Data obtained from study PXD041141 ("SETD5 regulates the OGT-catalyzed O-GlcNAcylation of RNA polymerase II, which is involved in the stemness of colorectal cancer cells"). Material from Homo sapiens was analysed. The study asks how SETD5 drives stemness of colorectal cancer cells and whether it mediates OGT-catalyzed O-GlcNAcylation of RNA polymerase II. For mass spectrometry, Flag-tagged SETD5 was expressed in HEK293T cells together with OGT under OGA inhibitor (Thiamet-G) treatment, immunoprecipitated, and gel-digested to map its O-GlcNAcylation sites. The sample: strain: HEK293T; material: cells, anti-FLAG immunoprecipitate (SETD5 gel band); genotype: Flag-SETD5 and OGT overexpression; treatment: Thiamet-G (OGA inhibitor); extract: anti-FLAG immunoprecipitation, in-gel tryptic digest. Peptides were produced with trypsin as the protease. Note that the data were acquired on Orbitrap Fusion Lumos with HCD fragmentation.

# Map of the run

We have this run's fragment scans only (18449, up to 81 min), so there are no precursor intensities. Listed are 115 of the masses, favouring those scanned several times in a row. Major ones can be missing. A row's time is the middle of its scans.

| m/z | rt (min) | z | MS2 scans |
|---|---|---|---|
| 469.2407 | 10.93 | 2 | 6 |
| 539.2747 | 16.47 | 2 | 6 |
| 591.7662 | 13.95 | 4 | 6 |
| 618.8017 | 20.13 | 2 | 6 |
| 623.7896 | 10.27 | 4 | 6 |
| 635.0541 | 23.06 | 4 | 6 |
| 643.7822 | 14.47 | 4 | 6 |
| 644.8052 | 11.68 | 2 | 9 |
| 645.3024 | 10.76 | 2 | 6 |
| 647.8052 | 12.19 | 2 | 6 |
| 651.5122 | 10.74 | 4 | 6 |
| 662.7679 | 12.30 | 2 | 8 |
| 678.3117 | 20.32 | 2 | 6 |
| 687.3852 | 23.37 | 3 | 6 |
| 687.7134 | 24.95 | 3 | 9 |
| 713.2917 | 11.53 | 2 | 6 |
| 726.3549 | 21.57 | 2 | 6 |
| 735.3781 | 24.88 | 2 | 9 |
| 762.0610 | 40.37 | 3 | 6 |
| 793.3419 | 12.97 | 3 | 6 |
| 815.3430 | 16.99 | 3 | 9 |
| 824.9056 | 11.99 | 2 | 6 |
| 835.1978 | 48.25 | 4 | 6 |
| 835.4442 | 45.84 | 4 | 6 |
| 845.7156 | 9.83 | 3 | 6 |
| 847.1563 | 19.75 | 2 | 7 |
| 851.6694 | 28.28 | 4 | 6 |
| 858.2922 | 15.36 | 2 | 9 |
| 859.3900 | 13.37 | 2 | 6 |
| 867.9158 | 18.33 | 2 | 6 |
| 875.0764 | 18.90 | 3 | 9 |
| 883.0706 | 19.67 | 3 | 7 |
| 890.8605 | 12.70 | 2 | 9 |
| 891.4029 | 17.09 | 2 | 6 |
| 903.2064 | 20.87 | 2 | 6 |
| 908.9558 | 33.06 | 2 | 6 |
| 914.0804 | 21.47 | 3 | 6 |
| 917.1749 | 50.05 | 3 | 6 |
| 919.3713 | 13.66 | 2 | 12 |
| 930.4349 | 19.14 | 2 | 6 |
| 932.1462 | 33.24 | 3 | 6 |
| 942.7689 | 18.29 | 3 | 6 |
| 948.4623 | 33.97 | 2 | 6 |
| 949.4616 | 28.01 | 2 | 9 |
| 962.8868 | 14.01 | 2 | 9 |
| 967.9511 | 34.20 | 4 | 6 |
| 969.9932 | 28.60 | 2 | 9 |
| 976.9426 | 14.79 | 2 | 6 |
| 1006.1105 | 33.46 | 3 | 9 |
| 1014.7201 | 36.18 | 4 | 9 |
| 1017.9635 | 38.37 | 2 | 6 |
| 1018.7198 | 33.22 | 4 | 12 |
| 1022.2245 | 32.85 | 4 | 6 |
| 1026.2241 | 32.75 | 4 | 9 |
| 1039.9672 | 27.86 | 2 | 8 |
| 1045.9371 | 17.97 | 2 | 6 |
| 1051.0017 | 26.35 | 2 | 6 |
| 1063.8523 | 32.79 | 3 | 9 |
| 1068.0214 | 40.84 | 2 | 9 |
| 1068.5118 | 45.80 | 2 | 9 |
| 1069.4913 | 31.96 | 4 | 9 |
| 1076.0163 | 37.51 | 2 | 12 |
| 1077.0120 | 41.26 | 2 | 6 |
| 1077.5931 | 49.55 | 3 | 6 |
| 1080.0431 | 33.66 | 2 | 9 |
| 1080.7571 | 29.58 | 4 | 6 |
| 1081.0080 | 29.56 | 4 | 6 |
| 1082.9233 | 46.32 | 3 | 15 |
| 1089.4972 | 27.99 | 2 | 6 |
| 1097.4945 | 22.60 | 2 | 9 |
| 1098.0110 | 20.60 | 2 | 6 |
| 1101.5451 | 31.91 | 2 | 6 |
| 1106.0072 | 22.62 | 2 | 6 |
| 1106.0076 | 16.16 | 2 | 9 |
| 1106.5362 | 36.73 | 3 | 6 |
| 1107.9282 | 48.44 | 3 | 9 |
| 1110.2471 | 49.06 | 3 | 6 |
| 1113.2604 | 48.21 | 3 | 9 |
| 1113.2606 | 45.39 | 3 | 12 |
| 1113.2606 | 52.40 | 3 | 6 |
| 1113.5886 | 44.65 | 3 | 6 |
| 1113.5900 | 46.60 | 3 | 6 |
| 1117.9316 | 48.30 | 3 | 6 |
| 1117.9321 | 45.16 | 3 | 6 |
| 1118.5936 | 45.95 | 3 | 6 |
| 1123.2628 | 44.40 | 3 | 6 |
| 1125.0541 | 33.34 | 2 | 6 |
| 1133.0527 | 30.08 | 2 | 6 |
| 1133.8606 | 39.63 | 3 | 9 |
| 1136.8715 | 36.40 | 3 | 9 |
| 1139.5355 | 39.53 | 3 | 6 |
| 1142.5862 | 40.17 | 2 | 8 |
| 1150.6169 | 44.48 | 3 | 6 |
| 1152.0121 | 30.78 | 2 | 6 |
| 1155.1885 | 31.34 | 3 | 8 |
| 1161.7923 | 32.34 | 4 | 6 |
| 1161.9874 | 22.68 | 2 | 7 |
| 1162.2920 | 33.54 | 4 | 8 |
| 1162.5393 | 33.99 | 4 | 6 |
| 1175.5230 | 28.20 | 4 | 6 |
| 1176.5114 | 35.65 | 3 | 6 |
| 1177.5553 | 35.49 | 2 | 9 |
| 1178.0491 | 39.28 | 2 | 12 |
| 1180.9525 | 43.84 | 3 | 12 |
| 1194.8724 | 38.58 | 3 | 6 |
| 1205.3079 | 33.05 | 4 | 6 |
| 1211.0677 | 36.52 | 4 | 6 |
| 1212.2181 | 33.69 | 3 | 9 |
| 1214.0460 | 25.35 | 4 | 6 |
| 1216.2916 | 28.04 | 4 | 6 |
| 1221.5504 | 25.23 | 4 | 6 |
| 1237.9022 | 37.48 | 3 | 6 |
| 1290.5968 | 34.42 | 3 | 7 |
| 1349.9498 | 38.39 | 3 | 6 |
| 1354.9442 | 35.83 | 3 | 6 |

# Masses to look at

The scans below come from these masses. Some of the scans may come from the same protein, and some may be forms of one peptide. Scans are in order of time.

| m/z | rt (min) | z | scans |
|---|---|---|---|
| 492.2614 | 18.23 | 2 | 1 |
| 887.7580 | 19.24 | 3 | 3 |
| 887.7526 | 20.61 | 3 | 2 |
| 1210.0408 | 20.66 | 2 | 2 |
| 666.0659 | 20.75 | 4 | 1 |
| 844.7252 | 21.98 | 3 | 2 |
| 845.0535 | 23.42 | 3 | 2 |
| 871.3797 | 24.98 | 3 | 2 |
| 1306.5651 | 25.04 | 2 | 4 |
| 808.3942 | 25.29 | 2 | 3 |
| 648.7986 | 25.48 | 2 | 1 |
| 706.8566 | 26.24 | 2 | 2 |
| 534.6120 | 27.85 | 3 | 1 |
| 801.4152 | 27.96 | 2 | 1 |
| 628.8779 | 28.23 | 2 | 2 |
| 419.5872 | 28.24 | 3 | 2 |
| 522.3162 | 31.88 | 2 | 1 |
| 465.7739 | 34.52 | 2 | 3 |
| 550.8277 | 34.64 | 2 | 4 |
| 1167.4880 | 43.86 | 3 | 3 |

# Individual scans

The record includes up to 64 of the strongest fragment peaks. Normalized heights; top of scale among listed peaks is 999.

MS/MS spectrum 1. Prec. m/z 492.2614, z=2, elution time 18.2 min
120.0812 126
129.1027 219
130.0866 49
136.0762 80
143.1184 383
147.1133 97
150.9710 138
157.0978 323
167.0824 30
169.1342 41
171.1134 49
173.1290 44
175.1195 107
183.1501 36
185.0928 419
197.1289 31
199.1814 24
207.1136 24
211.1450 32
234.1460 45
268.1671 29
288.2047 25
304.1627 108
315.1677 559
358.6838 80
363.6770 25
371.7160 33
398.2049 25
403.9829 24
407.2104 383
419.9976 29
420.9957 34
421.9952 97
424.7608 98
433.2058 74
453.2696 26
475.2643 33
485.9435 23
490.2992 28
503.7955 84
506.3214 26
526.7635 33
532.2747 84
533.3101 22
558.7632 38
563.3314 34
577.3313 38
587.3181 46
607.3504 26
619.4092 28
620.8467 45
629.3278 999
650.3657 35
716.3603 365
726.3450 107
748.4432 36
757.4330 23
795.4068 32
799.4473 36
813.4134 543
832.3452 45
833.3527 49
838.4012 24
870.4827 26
Assigned peaks:
* 175.12 = y1+
* 304.16 = y2+
* 433.21 = y3+
* 532.27 = y4+
* 629.33 = y5+
* 315.17 = y5++
* 716.36 = y6+
* 358.68 = y6++
* 813.41 = y7+
* 407.21 = y7++
* 171.11 = b2+
* 268.17 = b3+
* 795.41 = y7-H2O+
* 398.20 = y7-H2O++
* 533.31 = b6-H2O+
* 143.12 = a2+
* 157.10 = PS-CO internal
* 167.08 = PS-H2O internal
* 169.13 = PV-CO internal
* 183.15 = LP-CO internal
* 185.09 = PS internal
* 197.13 = PV internal
* 211.15 = LP internal
Peptide call: GLPSPVEER
Probability: 99%

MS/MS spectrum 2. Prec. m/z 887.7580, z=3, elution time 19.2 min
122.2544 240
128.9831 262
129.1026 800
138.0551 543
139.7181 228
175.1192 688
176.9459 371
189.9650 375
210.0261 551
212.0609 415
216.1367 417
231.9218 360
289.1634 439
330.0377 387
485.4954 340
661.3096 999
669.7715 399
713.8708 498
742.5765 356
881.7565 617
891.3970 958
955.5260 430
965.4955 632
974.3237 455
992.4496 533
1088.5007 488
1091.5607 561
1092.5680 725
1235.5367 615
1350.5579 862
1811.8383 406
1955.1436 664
Assigned peaks:
* 175.12 = y1+
* 289.16 = y2+
* 661.31 = y5+
* 891.40 = y7+
* 992.45 = y8+
* 1235.54 = y10+
* 1350.56 = y11+
* 955.53 = b9+
* 881.76 = precursor-NH3+++
Peptide call: KIKNSPSEAQNLDENTTEGWENR as its M+1 isotope
Probability: 90%

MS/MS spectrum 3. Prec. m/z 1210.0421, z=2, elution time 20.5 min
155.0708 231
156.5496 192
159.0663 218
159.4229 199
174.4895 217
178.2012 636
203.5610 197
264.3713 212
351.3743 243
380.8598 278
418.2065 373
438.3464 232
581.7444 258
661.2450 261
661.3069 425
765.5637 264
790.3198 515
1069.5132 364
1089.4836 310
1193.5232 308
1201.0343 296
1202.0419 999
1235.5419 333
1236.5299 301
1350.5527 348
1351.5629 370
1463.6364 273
Assigned peaks:
* 418.21 = y3+
* 661.31 = y5+
* 1235.54 = y10+
* 1350.55 = y11+
* 1463.64 = y12+
* 1069.51 = b10+
* 1201.03 = precursor-H2O++
* 1351.56 = y11+ 13C
Peptide call: KNSPSEAQNLDENTTEGWENR
Probability: 90%

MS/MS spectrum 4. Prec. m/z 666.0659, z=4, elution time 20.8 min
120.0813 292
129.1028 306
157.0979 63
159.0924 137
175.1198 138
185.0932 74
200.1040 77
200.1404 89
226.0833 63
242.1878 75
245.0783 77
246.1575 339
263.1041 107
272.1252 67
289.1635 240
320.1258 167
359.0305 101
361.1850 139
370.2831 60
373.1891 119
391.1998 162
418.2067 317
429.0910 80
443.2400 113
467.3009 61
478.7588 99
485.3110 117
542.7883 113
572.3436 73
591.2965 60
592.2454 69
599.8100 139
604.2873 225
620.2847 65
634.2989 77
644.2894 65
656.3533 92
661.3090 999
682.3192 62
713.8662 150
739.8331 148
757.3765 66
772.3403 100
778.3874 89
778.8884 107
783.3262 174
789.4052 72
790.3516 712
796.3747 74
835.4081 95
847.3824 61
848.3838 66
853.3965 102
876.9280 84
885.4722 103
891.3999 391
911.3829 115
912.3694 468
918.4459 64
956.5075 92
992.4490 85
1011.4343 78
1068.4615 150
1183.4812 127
Assigned peaks:
* 175.12 = y1+
* 289.16 = y2+
* 418.21 = y3+
* 604.29 = y4+
* 661.31 = y5+
* 790.35 = y6+
* 891.40 = y7+
* 992.45 = y8+
* 242.19 = b2+
* 370.28 = b3+
* 485.31 = b4+
* 572.34 = b5+
* 885.47 = b8+
* 443.24 = b8++
* 956.51 = b9+
* 478.76 = b9++
* 542.79 = b10++
* 599.81 = b11++
* 656.35 = b12++
* 713.87 = b13++
* 778.39 = b14++
* 835.41 = b15++
* 772.34 = y6-H2O+
* 467.30 = b4-H2O+
* 591.30 = b11-NH3++
* 876.93 = b16-H2O++
* 157.10 = SP-CO internal
* 185.09 = SP internal
* 200.10 = AQ internal
* 245.08 = DE internal
* 272.13 = SPS internal
* 159.09 = immonium W
* 778.89 = b14++ 13C
Peptide call: KIKN(+0.98)SPSEAQNLDENTTEGWENR
Probability: 98%

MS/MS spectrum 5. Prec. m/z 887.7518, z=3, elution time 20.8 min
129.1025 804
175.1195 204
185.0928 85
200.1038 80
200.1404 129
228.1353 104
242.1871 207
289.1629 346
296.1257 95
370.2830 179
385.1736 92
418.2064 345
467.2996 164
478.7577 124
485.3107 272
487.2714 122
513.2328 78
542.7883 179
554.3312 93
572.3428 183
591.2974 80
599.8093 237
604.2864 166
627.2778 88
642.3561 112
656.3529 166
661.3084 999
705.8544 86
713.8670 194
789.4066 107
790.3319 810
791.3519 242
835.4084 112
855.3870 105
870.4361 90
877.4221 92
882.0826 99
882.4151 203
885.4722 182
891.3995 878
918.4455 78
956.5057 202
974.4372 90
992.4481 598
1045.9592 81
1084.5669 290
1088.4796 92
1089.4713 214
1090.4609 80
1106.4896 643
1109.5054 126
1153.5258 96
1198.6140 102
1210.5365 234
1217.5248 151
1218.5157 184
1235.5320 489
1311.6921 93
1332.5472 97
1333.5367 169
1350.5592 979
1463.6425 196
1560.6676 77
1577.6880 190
The same neutral mass as scan 4, in a different charge state and at about the same time. Shared peaks include that scan's b15++, y1+, y2+, y3+, y4+, y5+, y7+ and y8+.
Assigned peaks:
* 175.12 = y1+
* 289.16 = y2+
* 418.21 = y3+
* 604.29 = y4+
* 661.31 = y5+
* 891.40 = y7+
* 992.45 = y8+
* 1106.49 = y9+
* 1235.53 = y10+
* 1350.56 = y11+
* 1463.64 = y12+
* 1577.69 = y13+
* 1210.54 = y21++
* 242.19 = b2+
* 370.28 = b3+
* 485.31 = b4+
* 572.34 = b5+
* 885.47 = b8+
* 956.51 = b9+
* 478.76 = b9++
* 1084.57 = b10+
* 542.79 = b10++
* 1198.61 = b11+
* 599.81 = b11++
* 1311.69 = b12+
* 656.35 = b12++
* 713.87 = b13++
* 835.41 = b15++
* 974.44 = y8-H2O+
* 1088.48 = y9-H2O+
* 1089.47 = y9-NH3+
* 1217.52 = y10-H2O+
* 1218.52 = y10-NH3+
* 1332.55 = y11-H2O+
* 1333.54 = y11-NH3+
* 1560.67 = y13-NH3+
* 467.30 = b4-H2O+
* 554.33 = b5-H2O+
* 591.30 = b11-NH3++
* 877.42 = b16-NH3++
* 882.08 = precursor-NH3+++
* 185.09 = SP internal
* 200.10 = AQ internal
* 200.14 = NL-CO internal
* 228.14 = NL internal
* 385.17 = PSEA internal
* 513.23 = PSEAQ internal
* 627.28 = PSEAQN internal
* 882.42 = precursor-NH3+++ 13C
Peptide call: KIKN(+0.98)SPSEAQNLDENTTEGWENR
Probability: 80%
Other candidates: other (20%)

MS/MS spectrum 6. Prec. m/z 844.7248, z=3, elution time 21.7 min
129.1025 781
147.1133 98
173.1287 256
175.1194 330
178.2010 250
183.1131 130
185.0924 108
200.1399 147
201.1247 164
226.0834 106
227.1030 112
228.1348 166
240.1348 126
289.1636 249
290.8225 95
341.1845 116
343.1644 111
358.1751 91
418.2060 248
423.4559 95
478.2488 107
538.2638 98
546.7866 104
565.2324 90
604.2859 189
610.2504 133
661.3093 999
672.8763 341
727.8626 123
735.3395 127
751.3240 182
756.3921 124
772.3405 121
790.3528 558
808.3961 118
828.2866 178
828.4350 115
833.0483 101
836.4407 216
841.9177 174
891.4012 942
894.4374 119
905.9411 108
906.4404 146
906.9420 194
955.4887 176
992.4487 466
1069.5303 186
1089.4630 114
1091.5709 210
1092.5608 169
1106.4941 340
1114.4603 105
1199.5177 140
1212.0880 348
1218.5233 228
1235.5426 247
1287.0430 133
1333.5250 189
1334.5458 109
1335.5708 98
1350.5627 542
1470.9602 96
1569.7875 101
Relative to scan 3, the neutral mass is about 113.08 Da heavier. Recurring here: that scan's y3+, y5+, y10+ and y11+.
Assigned peaks:
* 175.12 = y1+
* 289.16 = y2+
* 418.21 = y3+
* 604.29 = y4+
* 661.31 = y5+
* 790.35 = y6+
* 891.40 = y7+
* 992.45 = y8+
* 1106.49 = y9+
* 1235.54 = y10+
* 1350.56 = y11+
* 756.39 = b7+
* 955.49 = b9+
* 478.25 = b9++
* 1069.53 = b10+
* 772.34 = y6-H2O+
* 1089.46 = y9-NH3+
* 1333.53 = y11-NH3+
* 185.09 = SP internal
* 200.14 = NL-CO internal
* 228.13 = NL internal
* 343.16 = NLD internal
Peptide call: IKNSPSEAQNLDENTTEGWENR
Probability: 98%

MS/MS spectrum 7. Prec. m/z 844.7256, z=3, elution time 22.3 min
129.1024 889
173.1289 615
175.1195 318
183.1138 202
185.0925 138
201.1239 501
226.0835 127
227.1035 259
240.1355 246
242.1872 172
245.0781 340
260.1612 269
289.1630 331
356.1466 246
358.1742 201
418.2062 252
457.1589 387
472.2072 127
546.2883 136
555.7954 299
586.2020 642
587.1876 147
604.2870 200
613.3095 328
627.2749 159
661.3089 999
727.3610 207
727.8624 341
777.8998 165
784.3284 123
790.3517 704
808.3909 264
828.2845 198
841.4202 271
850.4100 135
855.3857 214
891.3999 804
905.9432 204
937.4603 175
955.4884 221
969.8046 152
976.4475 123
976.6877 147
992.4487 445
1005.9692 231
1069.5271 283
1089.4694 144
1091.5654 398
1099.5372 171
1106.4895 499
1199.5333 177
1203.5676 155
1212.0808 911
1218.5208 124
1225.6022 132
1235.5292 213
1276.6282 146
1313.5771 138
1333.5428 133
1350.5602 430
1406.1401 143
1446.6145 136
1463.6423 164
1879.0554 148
Same precursor as scan 6. The peaks in common include scan 6's y4+, y5+, y6+, y7+, y8+, y9+, y10+ and y11+.
Assigned peaks:
* 175.12 = y1+
* 289.16 = y2+
* 418.21 = y3+
* 604.29 = y4+
* 661.31 = y5+
* 790.35 = y6+
* 891.40 = y7+
* 992.45 = y8+
* 1106.49 = y9+
* 1235.53 = y10+
* 1350.56 = y11+
* 1463.64 = y12+
* 242.19 = b2+
* 955.49 = b9+
* 1069.53 = b10+
* 1089.47 = y9-NH3+
* 1333.54 = y11-NH3+
* 1446.61 = y12-NH3+
* 472.21 = NLDE internal
* 627.27 = PSEAQN internal
Peptide call: IKNSPSEAQNLDENTTEGWENR
Probability: 99%

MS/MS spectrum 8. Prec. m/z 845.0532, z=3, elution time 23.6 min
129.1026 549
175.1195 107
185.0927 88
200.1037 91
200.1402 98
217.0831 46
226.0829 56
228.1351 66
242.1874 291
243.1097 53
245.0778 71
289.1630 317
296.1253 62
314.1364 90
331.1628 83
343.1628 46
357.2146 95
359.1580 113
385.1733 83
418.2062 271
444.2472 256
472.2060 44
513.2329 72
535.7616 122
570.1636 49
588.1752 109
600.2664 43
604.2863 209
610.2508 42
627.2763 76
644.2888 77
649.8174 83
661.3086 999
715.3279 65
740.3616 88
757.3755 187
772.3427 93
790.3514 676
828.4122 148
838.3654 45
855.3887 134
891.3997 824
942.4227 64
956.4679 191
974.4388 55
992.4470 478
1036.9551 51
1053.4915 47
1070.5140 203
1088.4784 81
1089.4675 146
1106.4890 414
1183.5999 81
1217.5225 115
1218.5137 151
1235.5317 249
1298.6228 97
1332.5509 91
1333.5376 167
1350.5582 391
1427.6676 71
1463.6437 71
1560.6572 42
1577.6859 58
Relative to scan 7, the neutral mass is about 0.98 Da heavier. Recurring here: scan 7's y5+, y6+, y7+, y8+, y9+, y10+, y11+ and y12+. Shifted by that mass: that scan's b9+ to 956.47, b10+ to 1070.51.
Assigned peaks:
* 175.12 = y1+
* 289.16 = y2+
* 418.21 = y3+
* 604.29 = y4+
* 661.31 = y5+
* 790.35 = y6+
* 891.40 = y7+
* 992.45 = y8+
* 1106.49 = y9+
* 1235.53 = y10+
* 1350.56 = y11+
* 1463.64 = y12+
* 1577.69 = y13+
* 242.19 = b2+
* 357.21 = b3+
* 444.25 = b4+
* 757.38 = b7+
* 828.41 = b8+
* 956.47 = b9+
* 1070.51 = b10+
* 535.76 = b10++
* 1183.60 = b11+
* 1298.62 = b12+
* 649.82 = b12++
* 1427.67 = b13+
* 772.34 = y6-H2O+
* 974.44 = y8-H2O+
* 1088.48 = y9-H2O+
* 1089.47 = y9-NH3+
* 1217.52 = y10-H2O+
* 1218.51 = y10-NH3+
* 1332.55 = y11-H2O+
* 1333.54 = y11-NH3+
* 1560.66 = y13-NH3+
* 1036.96 = y18-NH3++
* 1053.49 = b10-NH3+
* 185.09 = SP internal
* 200.10 = AQ internal
* 200.14 = NL-CO internal
* 217.08 = SE internal
* 228.14 = NL internal
* 243.11 = QN internal
* 245.08 = DE internal
* 296.13 = PSE-H2O internal
* 314.14 = PSE internal
* 331.16 = KN(+0.98)S internal
* 343.16 = NLD internal
* 385.17 = PSEA internal
* 472.21 = NLDE internal
* 513.23 = PSEAQ internal
* 627.28 = PSEAQN internal
Peptide call: IKN(+0.98)SPSEAQNLDENTTEGWENR
Probability: 98%

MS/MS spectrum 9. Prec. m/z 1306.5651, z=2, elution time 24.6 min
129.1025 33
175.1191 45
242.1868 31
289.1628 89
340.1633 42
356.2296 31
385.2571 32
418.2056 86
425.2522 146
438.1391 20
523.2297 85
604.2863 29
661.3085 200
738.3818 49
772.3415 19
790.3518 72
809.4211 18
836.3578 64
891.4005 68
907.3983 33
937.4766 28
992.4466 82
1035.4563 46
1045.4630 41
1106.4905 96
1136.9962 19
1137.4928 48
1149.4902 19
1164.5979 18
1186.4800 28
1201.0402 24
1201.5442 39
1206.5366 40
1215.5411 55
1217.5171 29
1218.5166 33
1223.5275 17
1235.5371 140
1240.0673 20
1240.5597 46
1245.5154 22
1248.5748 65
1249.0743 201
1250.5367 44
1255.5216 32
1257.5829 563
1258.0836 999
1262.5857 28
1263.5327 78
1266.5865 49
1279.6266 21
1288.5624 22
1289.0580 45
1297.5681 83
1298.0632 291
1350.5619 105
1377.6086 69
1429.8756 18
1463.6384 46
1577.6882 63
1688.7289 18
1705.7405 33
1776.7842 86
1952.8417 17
Relative to scan 7, this peptide measures about 79.96 Da heavier. Shared peaks include scan 7's y5+, y6+, y7+, y8+, y9+, y10+, y11+ and y12+. Shifted by that mass: scan 7's b9+ to 1035.46, b10+ to 1149.49.
Assigned peaks:
* 175.12 = y1+
* 289.16 = y2+
* 418.21 = y3+
* 604.29 = y4+
* 661.31 = y5+
* 790.35 = y6+
* 891.40 = y7+
* 992.45 = y8+
* 1106.49 = y9+
* 1235.54 = y10+
* 1350.56 = y11+
* 1463.64 = y12+
* 1577.69 = y13+
* 1705.74 = y14+
* 1776.78 = y15+
* 1045.46 = y18++
* 242.19 = b2+
* 356.23 = b3+
* 523.23 = b4+
* 836.36 = b7+
* 907.40 = b8+
* 1035.46 = b9+
* 1149.49 = b10+
* 1262.59 = b11+
* 1377.61 = b12+
* 772.34 = y6-H2O+
* 1217.52 = y10-H2O+
* 1218.52 = y10-NH3+
* 1688.73 = y14-NH3+
* 1137.00 = y20-H3PO4++
* 1201.04 = y21-H3PO4++
* 425.25 = b4-H3PO4+
* 738.38 = b7-H3PO4+
* 809.42 = b8-H3PO4+
* 937.48 = b9-H3PO4+
* 1164.60 = b11-H3PO4+
* 1279.63 = b12-H3PO4+
* 1257.58 = precursor-H3PO4++
* 1297.57 = precursor-H2O++
* 1298.06 = precursor-NH3++
* 1137.49 = y20-H3PO4++ 13C
* 1201.54 = y21-H3PO4++ 13C
* 1258.08 = precursor-H3PO4++ 13C
Peptide call: IKNS(+79.97)PSEAQNLDENTTEGWENR
Probability: 99%

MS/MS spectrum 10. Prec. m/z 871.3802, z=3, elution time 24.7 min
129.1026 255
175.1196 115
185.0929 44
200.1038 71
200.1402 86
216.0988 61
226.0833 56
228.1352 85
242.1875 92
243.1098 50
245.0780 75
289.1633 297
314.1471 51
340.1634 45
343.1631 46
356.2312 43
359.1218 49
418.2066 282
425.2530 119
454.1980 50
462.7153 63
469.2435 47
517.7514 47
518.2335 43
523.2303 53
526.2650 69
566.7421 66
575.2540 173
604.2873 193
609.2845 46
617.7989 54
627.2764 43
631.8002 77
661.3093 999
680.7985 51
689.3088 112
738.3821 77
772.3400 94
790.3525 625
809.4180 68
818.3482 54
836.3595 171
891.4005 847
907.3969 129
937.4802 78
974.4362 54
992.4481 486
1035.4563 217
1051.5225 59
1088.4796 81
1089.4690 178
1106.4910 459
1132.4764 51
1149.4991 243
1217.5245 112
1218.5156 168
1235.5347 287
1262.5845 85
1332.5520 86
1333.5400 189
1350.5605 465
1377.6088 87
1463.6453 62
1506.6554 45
The same neutral mass as scan 9, at another charge and at about the same time. The peaks in common include scan 9's y5+, y6+, y7+, y8+, y9+, y10+, y11+ and y12+.
Assigned peaks:
* 175.12 = y1+
* 289.16 = y2+
* 418.21 = y3+
* 604.29 = y4+
* 661.31 = y5+
* 790.35 = y6+
* 891.40 = y7+
* 992.45 = y8+
* 1106.49 = y9+
* 1235.53 = y10+
* 1350.56 = y11+
* 1463.65 = y12+
* 242.19 = b2+
* 356.23 = b3+
* 523.23 = b4+
* 836.36 = b7+
* 907.40 = b8+
* 454.20 = b8++
* 1035.46 = b9+
* 518.23 = b9++
* 1149.50 = b10+
* 575.25 = b10++
* 1262.58 = b11+
* 631.80 = b11++
* 1377.61 = b12+
* 689.31 = b12++
* 1506.66 = b13+
* 772.34 = y6-H2O+
* 974.44 = y8-H2O+
* 1088.48 = y9-H2O+
* 1089.47 = y9-NH3+
* 1217.52 = y10-H2O+
* 1218.52 = y10-NH3+
* 1332.55 = y11-H2O+
* 1333.54 = y11-NH3+
* 425.25 = b4-H3PO4+
* 738.38 = b7-H3PO4+
* 818.35 = b7-H2O+
* 809.42 = b8-H3PO4+
* 937.48 = b9-H3PO4+
* 469.24 = b9-H3PO4++
* 1051.52 = b10-H3PO4+
* 1132.48 = b10-NH3+
* 526.27 = b10-H3PO4++
* 566.74 = b10-NH3++
* 680.80 = b12-NH3++
* 185.09 = PS internal
* 200.10 = AQ internal
* 200.14 = NL-CO internal
* 216.10 = NT internal
* 228.14 = NL internal
* 243.11 = QN internal
* 245.08 = DE internal
* 314.15 = AQN internal
* 343.16 = NLD internal
* 359.12 = DEN internal
* 627.28 = PSEAQN internal
Peptide call: IKNS(+79.97)PSEAQNLDENTTEGWENR
Probability: 98%

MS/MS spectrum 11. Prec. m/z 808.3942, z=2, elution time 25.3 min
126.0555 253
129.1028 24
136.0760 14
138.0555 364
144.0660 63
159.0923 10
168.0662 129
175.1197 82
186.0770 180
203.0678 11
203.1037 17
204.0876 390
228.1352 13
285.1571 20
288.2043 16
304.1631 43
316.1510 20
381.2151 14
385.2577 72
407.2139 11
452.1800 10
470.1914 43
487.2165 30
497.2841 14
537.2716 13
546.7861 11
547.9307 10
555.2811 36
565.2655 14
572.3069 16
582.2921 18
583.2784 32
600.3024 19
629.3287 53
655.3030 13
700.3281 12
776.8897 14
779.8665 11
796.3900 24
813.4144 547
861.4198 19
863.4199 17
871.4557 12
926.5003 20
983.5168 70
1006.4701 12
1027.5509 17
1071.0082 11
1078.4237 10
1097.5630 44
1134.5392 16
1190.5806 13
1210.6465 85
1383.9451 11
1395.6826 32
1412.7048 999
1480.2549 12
Assigned peaks:
* 175.12 = y1+
* 304.16 = y2+
* 629.33 = y5+
* 813.41 = y7+
* 407.21 = y7++
* 926.50 = y8+
* 983.52 = y9+
* 1097.56 = y10+
* 1210.65 = y11+
* 203.07 = b2+
* 316.15 = b3+
* 487.22 = b5+
* 600.30 = b6+
* 796.39 = y7-NH3+
* 470.19 = b5-NH3+
* 582.29 = b6-H2O+
* 583.28 = b6-NH3+
* 572.31 = a6+
* 138.06 = HexNAc fragment oxonium
* 144.07 = HexNAc fragment oxonium
* 168.07 = HexNAc-2H2O oxonium
* 186.08 = HexNAc-H2O oxonium
* 204.09 = HexNAc oxonium
* 1412.70 = Y0+
* 228.14 = LN internal
* 285.16 = LNG internal
* 381.22 = PSPV internal
Peptide call: SDLNGLPSPVEER, carrying O-linked sugar of composition HexNAc1 (+203.079 Da) at an undetermined site
Probability: 90%

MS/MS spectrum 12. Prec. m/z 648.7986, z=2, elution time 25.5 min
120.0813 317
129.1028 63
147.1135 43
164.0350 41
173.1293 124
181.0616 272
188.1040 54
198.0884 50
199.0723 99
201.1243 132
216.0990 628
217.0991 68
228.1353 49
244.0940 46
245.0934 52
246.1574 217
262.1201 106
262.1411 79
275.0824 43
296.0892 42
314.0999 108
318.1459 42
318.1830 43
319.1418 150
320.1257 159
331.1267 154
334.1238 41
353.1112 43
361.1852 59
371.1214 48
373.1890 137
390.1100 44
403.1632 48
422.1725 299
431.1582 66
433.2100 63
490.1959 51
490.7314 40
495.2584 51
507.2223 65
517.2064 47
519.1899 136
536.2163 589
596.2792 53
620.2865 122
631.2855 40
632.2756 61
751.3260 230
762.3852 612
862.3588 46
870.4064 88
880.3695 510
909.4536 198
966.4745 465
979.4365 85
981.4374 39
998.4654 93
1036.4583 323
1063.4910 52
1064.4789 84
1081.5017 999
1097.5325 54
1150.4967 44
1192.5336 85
Assigned peaks:
* 147.11 = y1+
* 262.14 = y2+
* 422.17 = y3+
* 536.22 = y4+
* 762.39 = y6+
* 909.45 = y7+
* 966.47 = y8+
* 1081.50 = y9+
* 216.10 = b2+
* 331.13 = b3+
* 1150.50 = b10+
* 129.10 = y1-H2O+
* 519.19 = y4-NH3+
* 631.29 = y5-H2O+
* 632.28 = y5-NH3+
* 1063.49 = y9-H2O+
* 1064.48 = y9-NH3+
* 1192.53 = y10-NH3+
* 596.28 = y10-H2O++
* 198.09 = b2-H2O+
* 199.07 = b2-NH3+
* 314.10 = b3-NH3+
* 371.12 = b4-NH3+
* 517.21 = b5-H2O+
* 188.10 = a2+
* 228.14 = LN internal
* 244.09 = QD internal
* 275.08 = NC(+57.02) internal
* 318.18 = GFL internal
* 320.13 = DGF internal
* 390.11 = NC(+57.02)D internal
* 433.21 = DGFL internal
* 120.08 = immonium F
Peptide call: SQDGFLLNC(+57.02)DK
Probability: 99%

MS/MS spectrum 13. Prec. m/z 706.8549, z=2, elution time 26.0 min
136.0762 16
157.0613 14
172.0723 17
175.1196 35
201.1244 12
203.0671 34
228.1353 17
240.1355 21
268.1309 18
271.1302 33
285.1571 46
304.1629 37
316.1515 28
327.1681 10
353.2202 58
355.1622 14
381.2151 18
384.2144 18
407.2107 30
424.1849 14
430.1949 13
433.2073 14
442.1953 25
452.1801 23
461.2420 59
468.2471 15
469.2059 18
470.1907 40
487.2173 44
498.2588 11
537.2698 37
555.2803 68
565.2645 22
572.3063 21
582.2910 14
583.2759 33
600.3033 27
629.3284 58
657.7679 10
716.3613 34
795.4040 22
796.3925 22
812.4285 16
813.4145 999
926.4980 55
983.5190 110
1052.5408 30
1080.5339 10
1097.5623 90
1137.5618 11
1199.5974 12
Relative to scan 1, this peptide measures about 429.19 Da heavier. Recurring here: scan 1's y1+, y2+, y3+, y5+, y6+, y7+ and y7++. Shifted by that mass: scan 1's b2+ to 600.30 (b6+ here).
Assigned peaks:
* 175.12 = y1+
* 304.16 = y2+
* 433.21 = y3+
* 629.33 = y5+
* 716.36 = y6+
* 813.41 = y7+
* 407.21 = y7++
* 926.50 = y8+
* 983.52 = y9+
* 1097.56 = y10+
* 203.07 = b2+
* 316.15 = b3+
* 430.19 = b4+
* 487.22 = b5+
* 600.30 = b6+
* 795.40 = y7-H2O+
* 796.39 = y7-NH3+
* 1080.53 = y10-NH3+
* 469.21 = b5-H2O+
* 470.19 = b5-NH3+
* 582.29 = b6-H2O+
* 583.28 = b6-NH3+
* 572.31 = a6+
* 172.07 = NG internal
* 228.14 = LN internal
* 285.16 = LNG internal
* 381.22 = PSPV internal
Peptide call: SDLNGLPSPVEER
Probability: 99%

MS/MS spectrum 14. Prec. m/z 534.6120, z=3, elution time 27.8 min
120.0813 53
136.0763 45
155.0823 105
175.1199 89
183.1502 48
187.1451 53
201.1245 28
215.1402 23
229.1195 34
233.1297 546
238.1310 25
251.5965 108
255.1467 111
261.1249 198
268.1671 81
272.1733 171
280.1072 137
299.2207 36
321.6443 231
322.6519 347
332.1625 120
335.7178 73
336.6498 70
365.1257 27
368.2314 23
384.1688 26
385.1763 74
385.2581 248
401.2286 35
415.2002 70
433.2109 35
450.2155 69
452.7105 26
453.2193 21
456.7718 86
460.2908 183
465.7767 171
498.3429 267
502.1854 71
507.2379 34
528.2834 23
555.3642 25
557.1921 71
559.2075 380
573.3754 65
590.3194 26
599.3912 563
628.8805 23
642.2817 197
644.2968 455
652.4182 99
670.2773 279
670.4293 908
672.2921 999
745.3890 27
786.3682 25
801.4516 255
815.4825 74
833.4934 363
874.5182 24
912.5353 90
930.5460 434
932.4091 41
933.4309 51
Assigned peaks:
* 175.12 = y1+
* 272.17 = y2+
* 385.26 = y3+
* 498.34 = y4+
* 599.39 = y5+
* 670.43 = y6+
* 335.72 = y6++
* 833.49 = y7+
* 930.55 = y8+
* 465.78 = y8++
* 628.88 = y11++
* 502.19 = b4+
* 251.60 = b4++
* 559.21 = b5+
* 280.11 = b5++
* 672.29 = b6+
* 336.65 = b6++
* 385.18 = b7++
* 932.41 = b8+
* 255.15 = y2-NH3+
* 368.23 = y3-NH3+
* 652.42 = y6-H2O+
* 815.48 = y7-H2O+
* 912.54 = y8-H2O+
* 456.77 = y8-H2O++
* 644.30 = a6+
* 187.15 = TI-CO internal
* 215.14 = TI internal
* 233.13 = PY-CO internal
* 261.12 = PY internal
* 268.17 = GLP internal
* 332.16 = PYA internal
* 365.13 = GC(+47.98)R internal
* 433.21 = PYAT internal
* 136.08 = immonium Y
Peptide call: HGC(+47.98)RGLPYATIIPR
Probability: 85%
Other candidates: other (15%)

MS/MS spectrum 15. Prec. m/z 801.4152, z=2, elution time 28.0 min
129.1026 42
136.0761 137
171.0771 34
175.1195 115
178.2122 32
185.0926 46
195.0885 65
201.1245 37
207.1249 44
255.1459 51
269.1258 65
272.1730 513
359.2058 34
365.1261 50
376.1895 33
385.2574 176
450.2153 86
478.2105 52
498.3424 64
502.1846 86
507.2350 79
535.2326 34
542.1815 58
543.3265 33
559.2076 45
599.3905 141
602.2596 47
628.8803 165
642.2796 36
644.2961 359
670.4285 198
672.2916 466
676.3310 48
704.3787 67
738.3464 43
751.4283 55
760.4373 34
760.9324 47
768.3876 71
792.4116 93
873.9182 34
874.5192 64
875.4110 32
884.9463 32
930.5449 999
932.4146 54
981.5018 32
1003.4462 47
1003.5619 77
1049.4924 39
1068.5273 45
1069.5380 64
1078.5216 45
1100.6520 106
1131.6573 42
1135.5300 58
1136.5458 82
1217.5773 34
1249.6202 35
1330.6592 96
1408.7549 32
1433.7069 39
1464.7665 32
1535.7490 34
Same neutral mass as scan 14, at another charge and at about the same time. Recurring here: that scan's y1+, y2+, y3+, y4+, y5+, y6+, y8+ and y11++.
Assigned peaks:
* 175.12 = y1+
* 272.17 = y2+
* 385.26 = y3+
* 498.34 = y4+
* 599.39 = y5+
* 670.43 = y6+
* 930.54 = y8+
* 1100.65 = y10+
* 628.88 = y11++
* 704.38 = y12++
* 1464.77 = y13+
* 195.09 = b2+
* 502.18 = b4+
* 559.21 = b5+
* 672.29 = b6+
* 932.41 = b8+
* 1003.45 = b9+
* 1217.58 = b11+
* 1330.66 = b12+
* 255.15 = y2-NH3+
* 542.18 = b5-NH3+
* 644.30 = a6+
* 792.41 = precursor-H2O++
* 365.13 = GC(+47.98)R internal
* 478.21 = C(+47.98)RGL internal
* 136.08 = immonium Y
Peptide call: HGC(+47.98)RGLPYATIIPR
Probability: 90%

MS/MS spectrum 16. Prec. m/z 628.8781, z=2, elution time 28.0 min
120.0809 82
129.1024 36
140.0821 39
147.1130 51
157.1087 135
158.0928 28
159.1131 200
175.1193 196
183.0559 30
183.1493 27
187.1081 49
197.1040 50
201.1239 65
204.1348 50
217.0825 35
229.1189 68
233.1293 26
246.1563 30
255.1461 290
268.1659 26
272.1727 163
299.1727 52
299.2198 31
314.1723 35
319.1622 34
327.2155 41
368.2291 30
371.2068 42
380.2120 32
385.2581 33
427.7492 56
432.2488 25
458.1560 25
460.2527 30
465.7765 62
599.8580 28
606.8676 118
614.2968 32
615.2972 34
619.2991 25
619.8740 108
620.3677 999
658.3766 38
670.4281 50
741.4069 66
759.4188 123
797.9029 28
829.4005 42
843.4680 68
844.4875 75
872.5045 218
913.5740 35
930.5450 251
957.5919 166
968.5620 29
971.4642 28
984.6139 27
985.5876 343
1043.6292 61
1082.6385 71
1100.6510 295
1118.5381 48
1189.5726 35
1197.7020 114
Against scan 14, this peptide measures about 345.07 Da lighter. Shared peaks include that scan's y1+, y2+, y3+, y6+, y8+ and y8++. Moved by the same mass: that scan's b6+ to 327.22 (b3+ here).
Assigned peaks:
* 175.12 = y1+
* 272.17 = y2+
* 385.26 = y3+
* 670.43 = y6+
* 930.55 = y8+
* 465.78 = y8++
* 1043.63 = y9+
* 1100.65 = y10+
* 327.22 = b3+
* 658.38 = b6+
* 759.42 = b7+
* 380.21 = b7++
* 872.50 = b8+
* 985.59 = b9+
* 1082.64 = b10+
* 157.11 = y1-H2O+
* 158.09 = y1-NH3+
* 255.15 = y2-NH3+
* 368.23 = y3-NH3+
* 197.10 = b2-NH3+
* 741.41 = b7-H2O+
* 371.21 = b7-H2O++
* 427.75 = b8-H2O++
* 968.56 = b9-NH3+
* 299.22 = a3+
* 957.59 = a9+
* 619.87 = precursor-H2O++
* 620.37 = precursor-NH3++
* 268.17 = GLP internal
Peptide call: RGLPYATIIPR
Probability: 99%

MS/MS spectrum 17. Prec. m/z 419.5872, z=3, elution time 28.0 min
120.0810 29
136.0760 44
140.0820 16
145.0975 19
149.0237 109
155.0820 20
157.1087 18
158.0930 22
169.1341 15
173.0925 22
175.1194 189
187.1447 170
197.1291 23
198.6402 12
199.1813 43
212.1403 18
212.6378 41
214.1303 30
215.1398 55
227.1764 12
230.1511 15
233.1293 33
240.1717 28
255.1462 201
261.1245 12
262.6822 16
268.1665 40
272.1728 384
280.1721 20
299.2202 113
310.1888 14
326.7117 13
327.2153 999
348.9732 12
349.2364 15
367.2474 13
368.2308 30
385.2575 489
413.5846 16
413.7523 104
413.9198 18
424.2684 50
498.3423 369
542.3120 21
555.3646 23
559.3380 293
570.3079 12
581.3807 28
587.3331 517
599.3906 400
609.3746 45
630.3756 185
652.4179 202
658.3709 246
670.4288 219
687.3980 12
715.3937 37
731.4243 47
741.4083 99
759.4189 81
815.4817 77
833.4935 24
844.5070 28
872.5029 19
Same neutral mass as scan 16, in a different charge state and at about the same time. Shared peaks include scan 16's b3+, b6+, b7+, b8+, y1+, y2+, y3+ and y6+.
Assigned peaks:
* 175.12 = y1+
* 272.17 = y2+
* 385.26 = y3+
* 498.34 = y4+
* 599.39 = y5+
* 670.43 = y6+
* 833.49 = y7+
* 214.13 = b2+
* 327.22 = b3+
* 424.27 = b4+
* 212.64 = b4++
* 587.33 = b5+
* 658.37 = b6+
* 759.42 = b7+
* 872.50 = b8+
* 157.11 = y1-H2O+
* 158.09 = y1-NH3+
* 255.15 = y2-NH3+
* 367.25 = y3-H2O+
* 368.23 = y3-NH3+
* 581.38 = y5-H2O+
* 652.42 = y6-H2O+
* 326.71 = y6-H2O++
* 815.48 = y7-H2O+
* 542.31 = y10-NH3++
* 310.19 = b3-NH3+
* 570.31 = b5-NH3+
* 741.41 = b7-H2O+
* 299.22 = a3+
* 559.34 = a5+
* 630.38 = a6+
* 731.42 = a7+
* 844.51 = a8+
* 413.58 = precursor-H2O+++
* 145.10 = AT-CO internal
* 155.08 = AT-H2O internal
* 173.09 = AT internal
* 187.14 = TI-CO internal
* 197.13 = TI-H2O internal
* 199.18 = II-CO internal
* 215.14 = TI internal
* 227.18 = II internal
* 233.13 = PY-CO internal
* 261.12 = PY internal
* 268.17 = GLP internal
* 136.08 = immonium Y
* 413.92 = precursor-H2O+++ 13C
Peptide call: RGLPYATIIPR
Probability: 99%

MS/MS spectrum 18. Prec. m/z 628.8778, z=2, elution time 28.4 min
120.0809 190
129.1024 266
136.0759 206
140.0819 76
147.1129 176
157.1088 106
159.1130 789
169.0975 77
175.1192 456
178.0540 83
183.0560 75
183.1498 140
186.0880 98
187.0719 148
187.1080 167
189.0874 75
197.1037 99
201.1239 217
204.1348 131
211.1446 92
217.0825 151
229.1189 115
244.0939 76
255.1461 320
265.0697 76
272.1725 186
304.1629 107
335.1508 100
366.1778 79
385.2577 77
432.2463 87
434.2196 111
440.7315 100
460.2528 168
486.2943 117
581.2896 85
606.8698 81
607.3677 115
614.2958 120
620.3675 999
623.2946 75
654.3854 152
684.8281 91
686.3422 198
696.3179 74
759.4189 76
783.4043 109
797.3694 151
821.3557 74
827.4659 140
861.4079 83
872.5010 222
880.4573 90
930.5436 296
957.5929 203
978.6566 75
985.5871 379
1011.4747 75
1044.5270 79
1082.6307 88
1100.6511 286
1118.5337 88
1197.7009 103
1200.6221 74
The same precursor as scan 16 and at about the same time. Shared peaks include that scan's b8+, b9+, b10+, y1+, y2+, y3+, y8+ and y10+.
Assigned peaks:
* 175.12 = y1+
* 272.17 = y2+
* 385.26 = y3+
* 930.54 = y8+
* 1100.65 = y10+
* 759.42 = b7+
* 872.50 = b8+
* 985.59 = b9+
* 1082.63 = b10+
* 157.11 = y1-H2O+
* 255.15 = y2-NH3+
* 197.10 = b2-NH3+
* 957.59 = a9+
* 620.37 = precursor-NH3++
* 136.08 = immonium Y
Peptide call: RGLPYATIIPR
Probability: 99%

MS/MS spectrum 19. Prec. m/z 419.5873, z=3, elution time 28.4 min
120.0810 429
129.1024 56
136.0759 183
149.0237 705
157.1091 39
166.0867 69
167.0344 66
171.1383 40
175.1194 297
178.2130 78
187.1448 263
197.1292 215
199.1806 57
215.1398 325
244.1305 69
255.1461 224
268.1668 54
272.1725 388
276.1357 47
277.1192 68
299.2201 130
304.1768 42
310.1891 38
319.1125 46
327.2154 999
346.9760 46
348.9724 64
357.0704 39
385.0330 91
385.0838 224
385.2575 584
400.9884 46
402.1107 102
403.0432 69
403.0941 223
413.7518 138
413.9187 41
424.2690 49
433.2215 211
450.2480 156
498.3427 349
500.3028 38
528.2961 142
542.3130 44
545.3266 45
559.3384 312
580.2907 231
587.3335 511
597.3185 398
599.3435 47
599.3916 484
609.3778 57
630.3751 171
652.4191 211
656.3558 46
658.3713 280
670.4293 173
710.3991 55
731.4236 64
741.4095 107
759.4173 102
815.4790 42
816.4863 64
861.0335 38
The same precursor as scan 17 and at about the same time. The peaks in common include scan 17's b6+, b7+, y1+, y2+, y3+, y4+, y5+ and y6+.
Assigned peaks:
* 175.12 = y1+
* 272.17 = y2+
* 385.26 = y3+
* 498.34 = y4+
* 599.39 = y5+
* 670.43 = y6+
* 327.22 = b3+
* 424.27 = b4+
* 587.33 = b5+
* 658.37 = b6+
* 759.42 = b7+
* 157.11 = y1-H2O+
* 255.15 = y2-NH3+
* 652.42 = y6-H2O+
* 815.48 = y7-H2O+
* 542.31 = y10-NH3++
* 310.19 = b3-NH3+
* 741.41 = b7-H2O+
* 299.22 = a3+
* 559.34 = a5+
* 630.38 = a6+
* 731.42 = a7+
* 413.92 = precursor-NH3+++
* 187.14 = TI-CO internal
* 197.13 = TI-H2O internal
* 215.14 = TI internal
* 268.17 = GLP internal
* 136.08 = immonium Y
Peptide call: RGLPYATIIPR
Probability: 99%

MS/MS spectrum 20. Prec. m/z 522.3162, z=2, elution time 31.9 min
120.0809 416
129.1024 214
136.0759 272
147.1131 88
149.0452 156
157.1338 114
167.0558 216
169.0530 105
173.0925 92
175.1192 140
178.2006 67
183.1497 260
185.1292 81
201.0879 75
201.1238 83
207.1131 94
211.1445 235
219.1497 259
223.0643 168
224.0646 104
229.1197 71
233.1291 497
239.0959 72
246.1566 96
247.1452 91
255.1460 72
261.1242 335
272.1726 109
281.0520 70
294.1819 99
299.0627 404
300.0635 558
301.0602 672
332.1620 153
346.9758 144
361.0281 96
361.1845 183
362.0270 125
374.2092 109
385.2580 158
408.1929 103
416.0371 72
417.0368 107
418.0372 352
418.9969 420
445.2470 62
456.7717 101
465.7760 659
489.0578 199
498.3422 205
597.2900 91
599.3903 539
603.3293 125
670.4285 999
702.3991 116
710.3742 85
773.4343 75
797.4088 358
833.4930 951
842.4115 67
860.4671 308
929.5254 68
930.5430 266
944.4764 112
Against scan 17, this peptide measures about 213.12 Da lighter. Shared peaks include that scan's y1+, y2+, y3+, y4+, y5+, y6+ and y7+. Shifted by that mass: that scan's b4+ to 211.14 (b2+ here), b5+ to 374.21 (b3+ here), b6+ to 445.25 (b4+ here).
Assigned peaks:
* 175.12 = y1+
* 272.17 = y2+
* 385.26 = y3+
* 498.34 = y4+
* 599.39 = y5+
* 670.43 = y6+
* 833.49 = y7+
* 930.54 = y8+
* 465.78 = y8++
* 211.14 = b2+
* 374.21 = b3+
* 445.25 = b4+
* 255.15 = y2-NH3+
* 456.77 = y8-H2O++
* 183.15 = a2+
* 332.16 = PYA internal
* 136.08 = immonium Y
Peptide call: LPYATIIPR
Probability: 99%

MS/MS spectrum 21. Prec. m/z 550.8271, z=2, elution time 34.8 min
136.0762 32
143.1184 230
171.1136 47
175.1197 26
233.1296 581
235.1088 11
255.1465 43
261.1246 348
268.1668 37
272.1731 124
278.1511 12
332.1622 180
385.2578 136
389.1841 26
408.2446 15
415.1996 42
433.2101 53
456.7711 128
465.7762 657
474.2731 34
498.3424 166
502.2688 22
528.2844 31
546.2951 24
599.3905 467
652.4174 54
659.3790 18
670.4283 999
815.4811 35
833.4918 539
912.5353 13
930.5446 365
Relative to scan 20, the neutral mass is about 57.02 Da heavier. Recurring here: that scan's y2+, y3+, y4+, y5+, y6+, y7+, y8+ and y8++. Moved by the same mass: scan 20's b2+ to 268.17 (b3+ here), b4+ to 502.27 (b5+ here).
Assigned peaks:
* 175.12 = y1+
* 272.17 = y2+
* 385.26 = y3+
* 498.34 = y4+
* 599.39 = y5+
* 670.43 = y6+
* 833.49 = y7+
* 930.54 = y8+
* 465.78 = y8++
* 171.11 = b2+
* 268.17 = b3+
* 502.27 = b5+
* 255.15 = y2-NH3+
* 652.42 = y6-H2O+
* 815.48 = y7-H2O+
* 408.24 = y7-H2O++
* 912.54 = y8-H2O+
* 456.77 = y8-H2O++
* 143.12 = a2+
* 474.27 = a5+
* 233.13 = PY-CO internal
* 235.11 = YA internal
* 261.12 = PY internal
* 332.16 = PYA internal
* 433.21 = PYAT internal
* 546.30 = PYATI internal
* 659.38 = PYATII internal
* 136.08 = immonium Y
Peptide call: GLPYATIIPR
Probability: 99%

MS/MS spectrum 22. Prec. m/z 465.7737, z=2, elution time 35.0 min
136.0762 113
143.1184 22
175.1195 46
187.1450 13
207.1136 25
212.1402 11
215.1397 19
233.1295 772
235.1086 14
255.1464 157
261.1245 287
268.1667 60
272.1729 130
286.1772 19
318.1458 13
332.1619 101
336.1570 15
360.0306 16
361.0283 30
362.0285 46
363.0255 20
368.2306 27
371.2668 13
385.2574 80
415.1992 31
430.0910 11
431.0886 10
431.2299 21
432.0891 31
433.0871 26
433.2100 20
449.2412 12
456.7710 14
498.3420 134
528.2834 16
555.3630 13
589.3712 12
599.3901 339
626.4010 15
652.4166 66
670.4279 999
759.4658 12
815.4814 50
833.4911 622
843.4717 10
Relative to scan 20, this peptide measures about 113.08 Da lighter. The peaks in common include that scan's y1+, y2+, y3+, y4+, y5+, y6+ and y7+. Moved by the same mass: scan 20's b3+ to 261.12 (b2+ here), b4+ to 332.16 (b3+ here).
Assigned peaks:
* 175.12 = y1+
* 272.17 = y2+
* 385.26 = y3+
* 498.34 = y4+
* 599.39 = y5+
* 670.43 = y6+
* 833.49 = y7+
* 261.12 = b2+
* 332.16 = b3+
* 433.21 = b4+
* 255.15 = y2-NH3+
* 368.23 = y3-NH3+
* 652.42 = y6-H2O+
* 815.48 = y7-H2O+
* 415.20 = b4-H2O+
* 528.28 = b5-H2O+
* 233.13 = a2+
* 456.77 = precursor-H2O++
* 187.15 = TI-CO internal
* 207.11 = YA-CO internal
* 215.14 = TI internal
* 235.11 = YA internal
* 268.17 = ATI-H2O internal
* 286.18 = ATI internal
* 318.15 = YAT-H2O internal
* 336.16 = YAT internal
* 449.24 = YATI internal
* 136.08 = immonium Y
Peptide call: PYATIIPR
Probability: 99%

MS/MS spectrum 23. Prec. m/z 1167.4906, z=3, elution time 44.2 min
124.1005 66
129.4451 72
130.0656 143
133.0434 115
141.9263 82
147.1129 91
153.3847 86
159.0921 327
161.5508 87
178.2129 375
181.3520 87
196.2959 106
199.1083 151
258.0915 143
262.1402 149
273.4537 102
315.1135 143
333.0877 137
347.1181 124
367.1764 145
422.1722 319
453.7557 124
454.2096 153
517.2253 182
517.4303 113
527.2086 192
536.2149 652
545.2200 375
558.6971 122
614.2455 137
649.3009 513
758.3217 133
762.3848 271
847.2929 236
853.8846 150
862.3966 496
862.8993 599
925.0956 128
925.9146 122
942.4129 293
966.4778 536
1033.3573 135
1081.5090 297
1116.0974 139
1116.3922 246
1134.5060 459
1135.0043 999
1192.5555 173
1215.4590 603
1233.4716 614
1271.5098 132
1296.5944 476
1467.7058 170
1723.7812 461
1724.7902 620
Compared with scan 12, this peptide measures about 2203.87 Da heavier. Recurring here: that scan's y1+, y2+, y3+, y4+, y6+, y8+ and y9+.
Assigned peaks:
* 147.11 = y1+
* 262.14 = y2+
* 422.17 = y3+
* 536.21 = y4+
* 649.30 = y5+
* 762.38 = y6+
* 966.48 = y8+
* 1081.51 = y9+
* 1296.59 = y11+
* 1723.78 = y15+
* 862.40 = y15++
* 942.41 = y16++
* 1134.51 = y19++
* 333.09 = b3+
* 847.29 = b8+
* 1033.36 = b10+
* 1233.47 = b12+
* 853.88 = y15-NH3++
* 1116.39 = b11-H2O+
* 1215.46 = b12-H2O+
* 133.04 = a1+
* 199.11 = PT internal
* 258.09 = C(+57.02)P internal
* 315.11 = PC(+57.02)G internal
* 347.12 = WC(+57.02) internal
* 545.22 = PTWC(+57.02) internal
* 614.25 = PNSEGE internal
* 159.09 = immonium W
* 862.90 = y15++ 13C
* 1135.00 = y19++ 13C
* 1724.79 = y15+ 13C
Peptide call: C(+57.02)GDSPNSEGETVPTWC(+57.02)PC(+57.02)GLSQDGFLLNC(+57.02)DK
Probability: 99%

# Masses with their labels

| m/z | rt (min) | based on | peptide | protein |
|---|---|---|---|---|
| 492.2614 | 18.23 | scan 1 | GLPSPVEER | SETD5 |
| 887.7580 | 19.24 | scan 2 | KIKNSPSEAQNLDENTTEGWENR as its M+1 isotope | SETD5 |
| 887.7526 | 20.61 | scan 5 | KIKN(+0.98)SPSEAQNLDENTTEGWENR (uncertain) | SETD5, if the peptide is right |
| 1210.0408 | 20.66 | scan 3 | KNSPSEAQNLDENTTEGWENR | SETD5 |
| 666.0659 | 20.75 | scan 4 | KIKN(+0.98)SPSEAQNLDENTTEGWENR | SETD5 |
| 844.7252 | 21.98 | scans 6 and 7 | IKNSPSEAQNLDENTTEGWENR | SETD5 |
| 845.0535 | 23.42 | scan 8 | IKN(+0.98)SPSEAQNLDENTTEGWENR | SETD5 |
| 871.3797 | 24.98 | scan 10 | IKNS(+79.97)PSEAQNLDENTTEGWENR | SETD5 |
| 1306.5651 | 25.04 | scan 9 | IKNS(+79.97)PSEAQNLDENTTEGWENR | SETD5 |
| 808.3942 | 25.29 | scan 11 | SDLNGLPSPVEER + O-linked sugar of composition HexNAc1 (+203.079 Da) (site open) | SETD5 |
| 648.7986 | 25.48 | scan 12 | SQDGFLLNC(+57.02)DK | SETD5 |
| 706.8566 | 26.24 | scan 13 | SDLNGLPSPVEER | SETD5 |
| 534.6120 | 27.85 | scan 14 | HGC(+47.98)RGLPYATIIPR | SETD5 |
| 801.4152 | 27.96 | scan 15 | HGC(+47.98)RGLPYATIIPR | SETD5 |
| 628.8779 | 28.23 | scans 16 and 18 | RGLPYATIIPR | SETD5 |
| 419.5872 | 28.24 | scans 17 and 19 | RGLPYATIIPR | SETD5 |
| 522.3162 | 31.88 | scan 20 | LPYATIIPR | SETD5 |
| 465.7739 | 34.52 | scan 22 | PYATIIPR | SETD5 |
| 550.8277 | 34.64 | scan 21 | GLPYATIIPR | SETD5 |
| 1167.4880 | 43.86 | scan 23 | C(+57.02)GDSPNSEGETVPTWC(+57.02)PC(+57.02)GLSQDGFLLNC(+57.02)DK | SETD5 |

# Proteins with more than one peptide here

- Scans 1, 2, 3, 4, 6, 7, 8, 9, 10, 11, 12, 13, 14, 15, 16, 17, 18, 19, 20, 21, 22 and 23: 12 peptides of Histone-lysine N-methyltransferase SETD5 (SETD5, Q9C0A6). These scans cover residues 51-108 and 187-209 of its 1442 residues. Scan 5 may belong here too.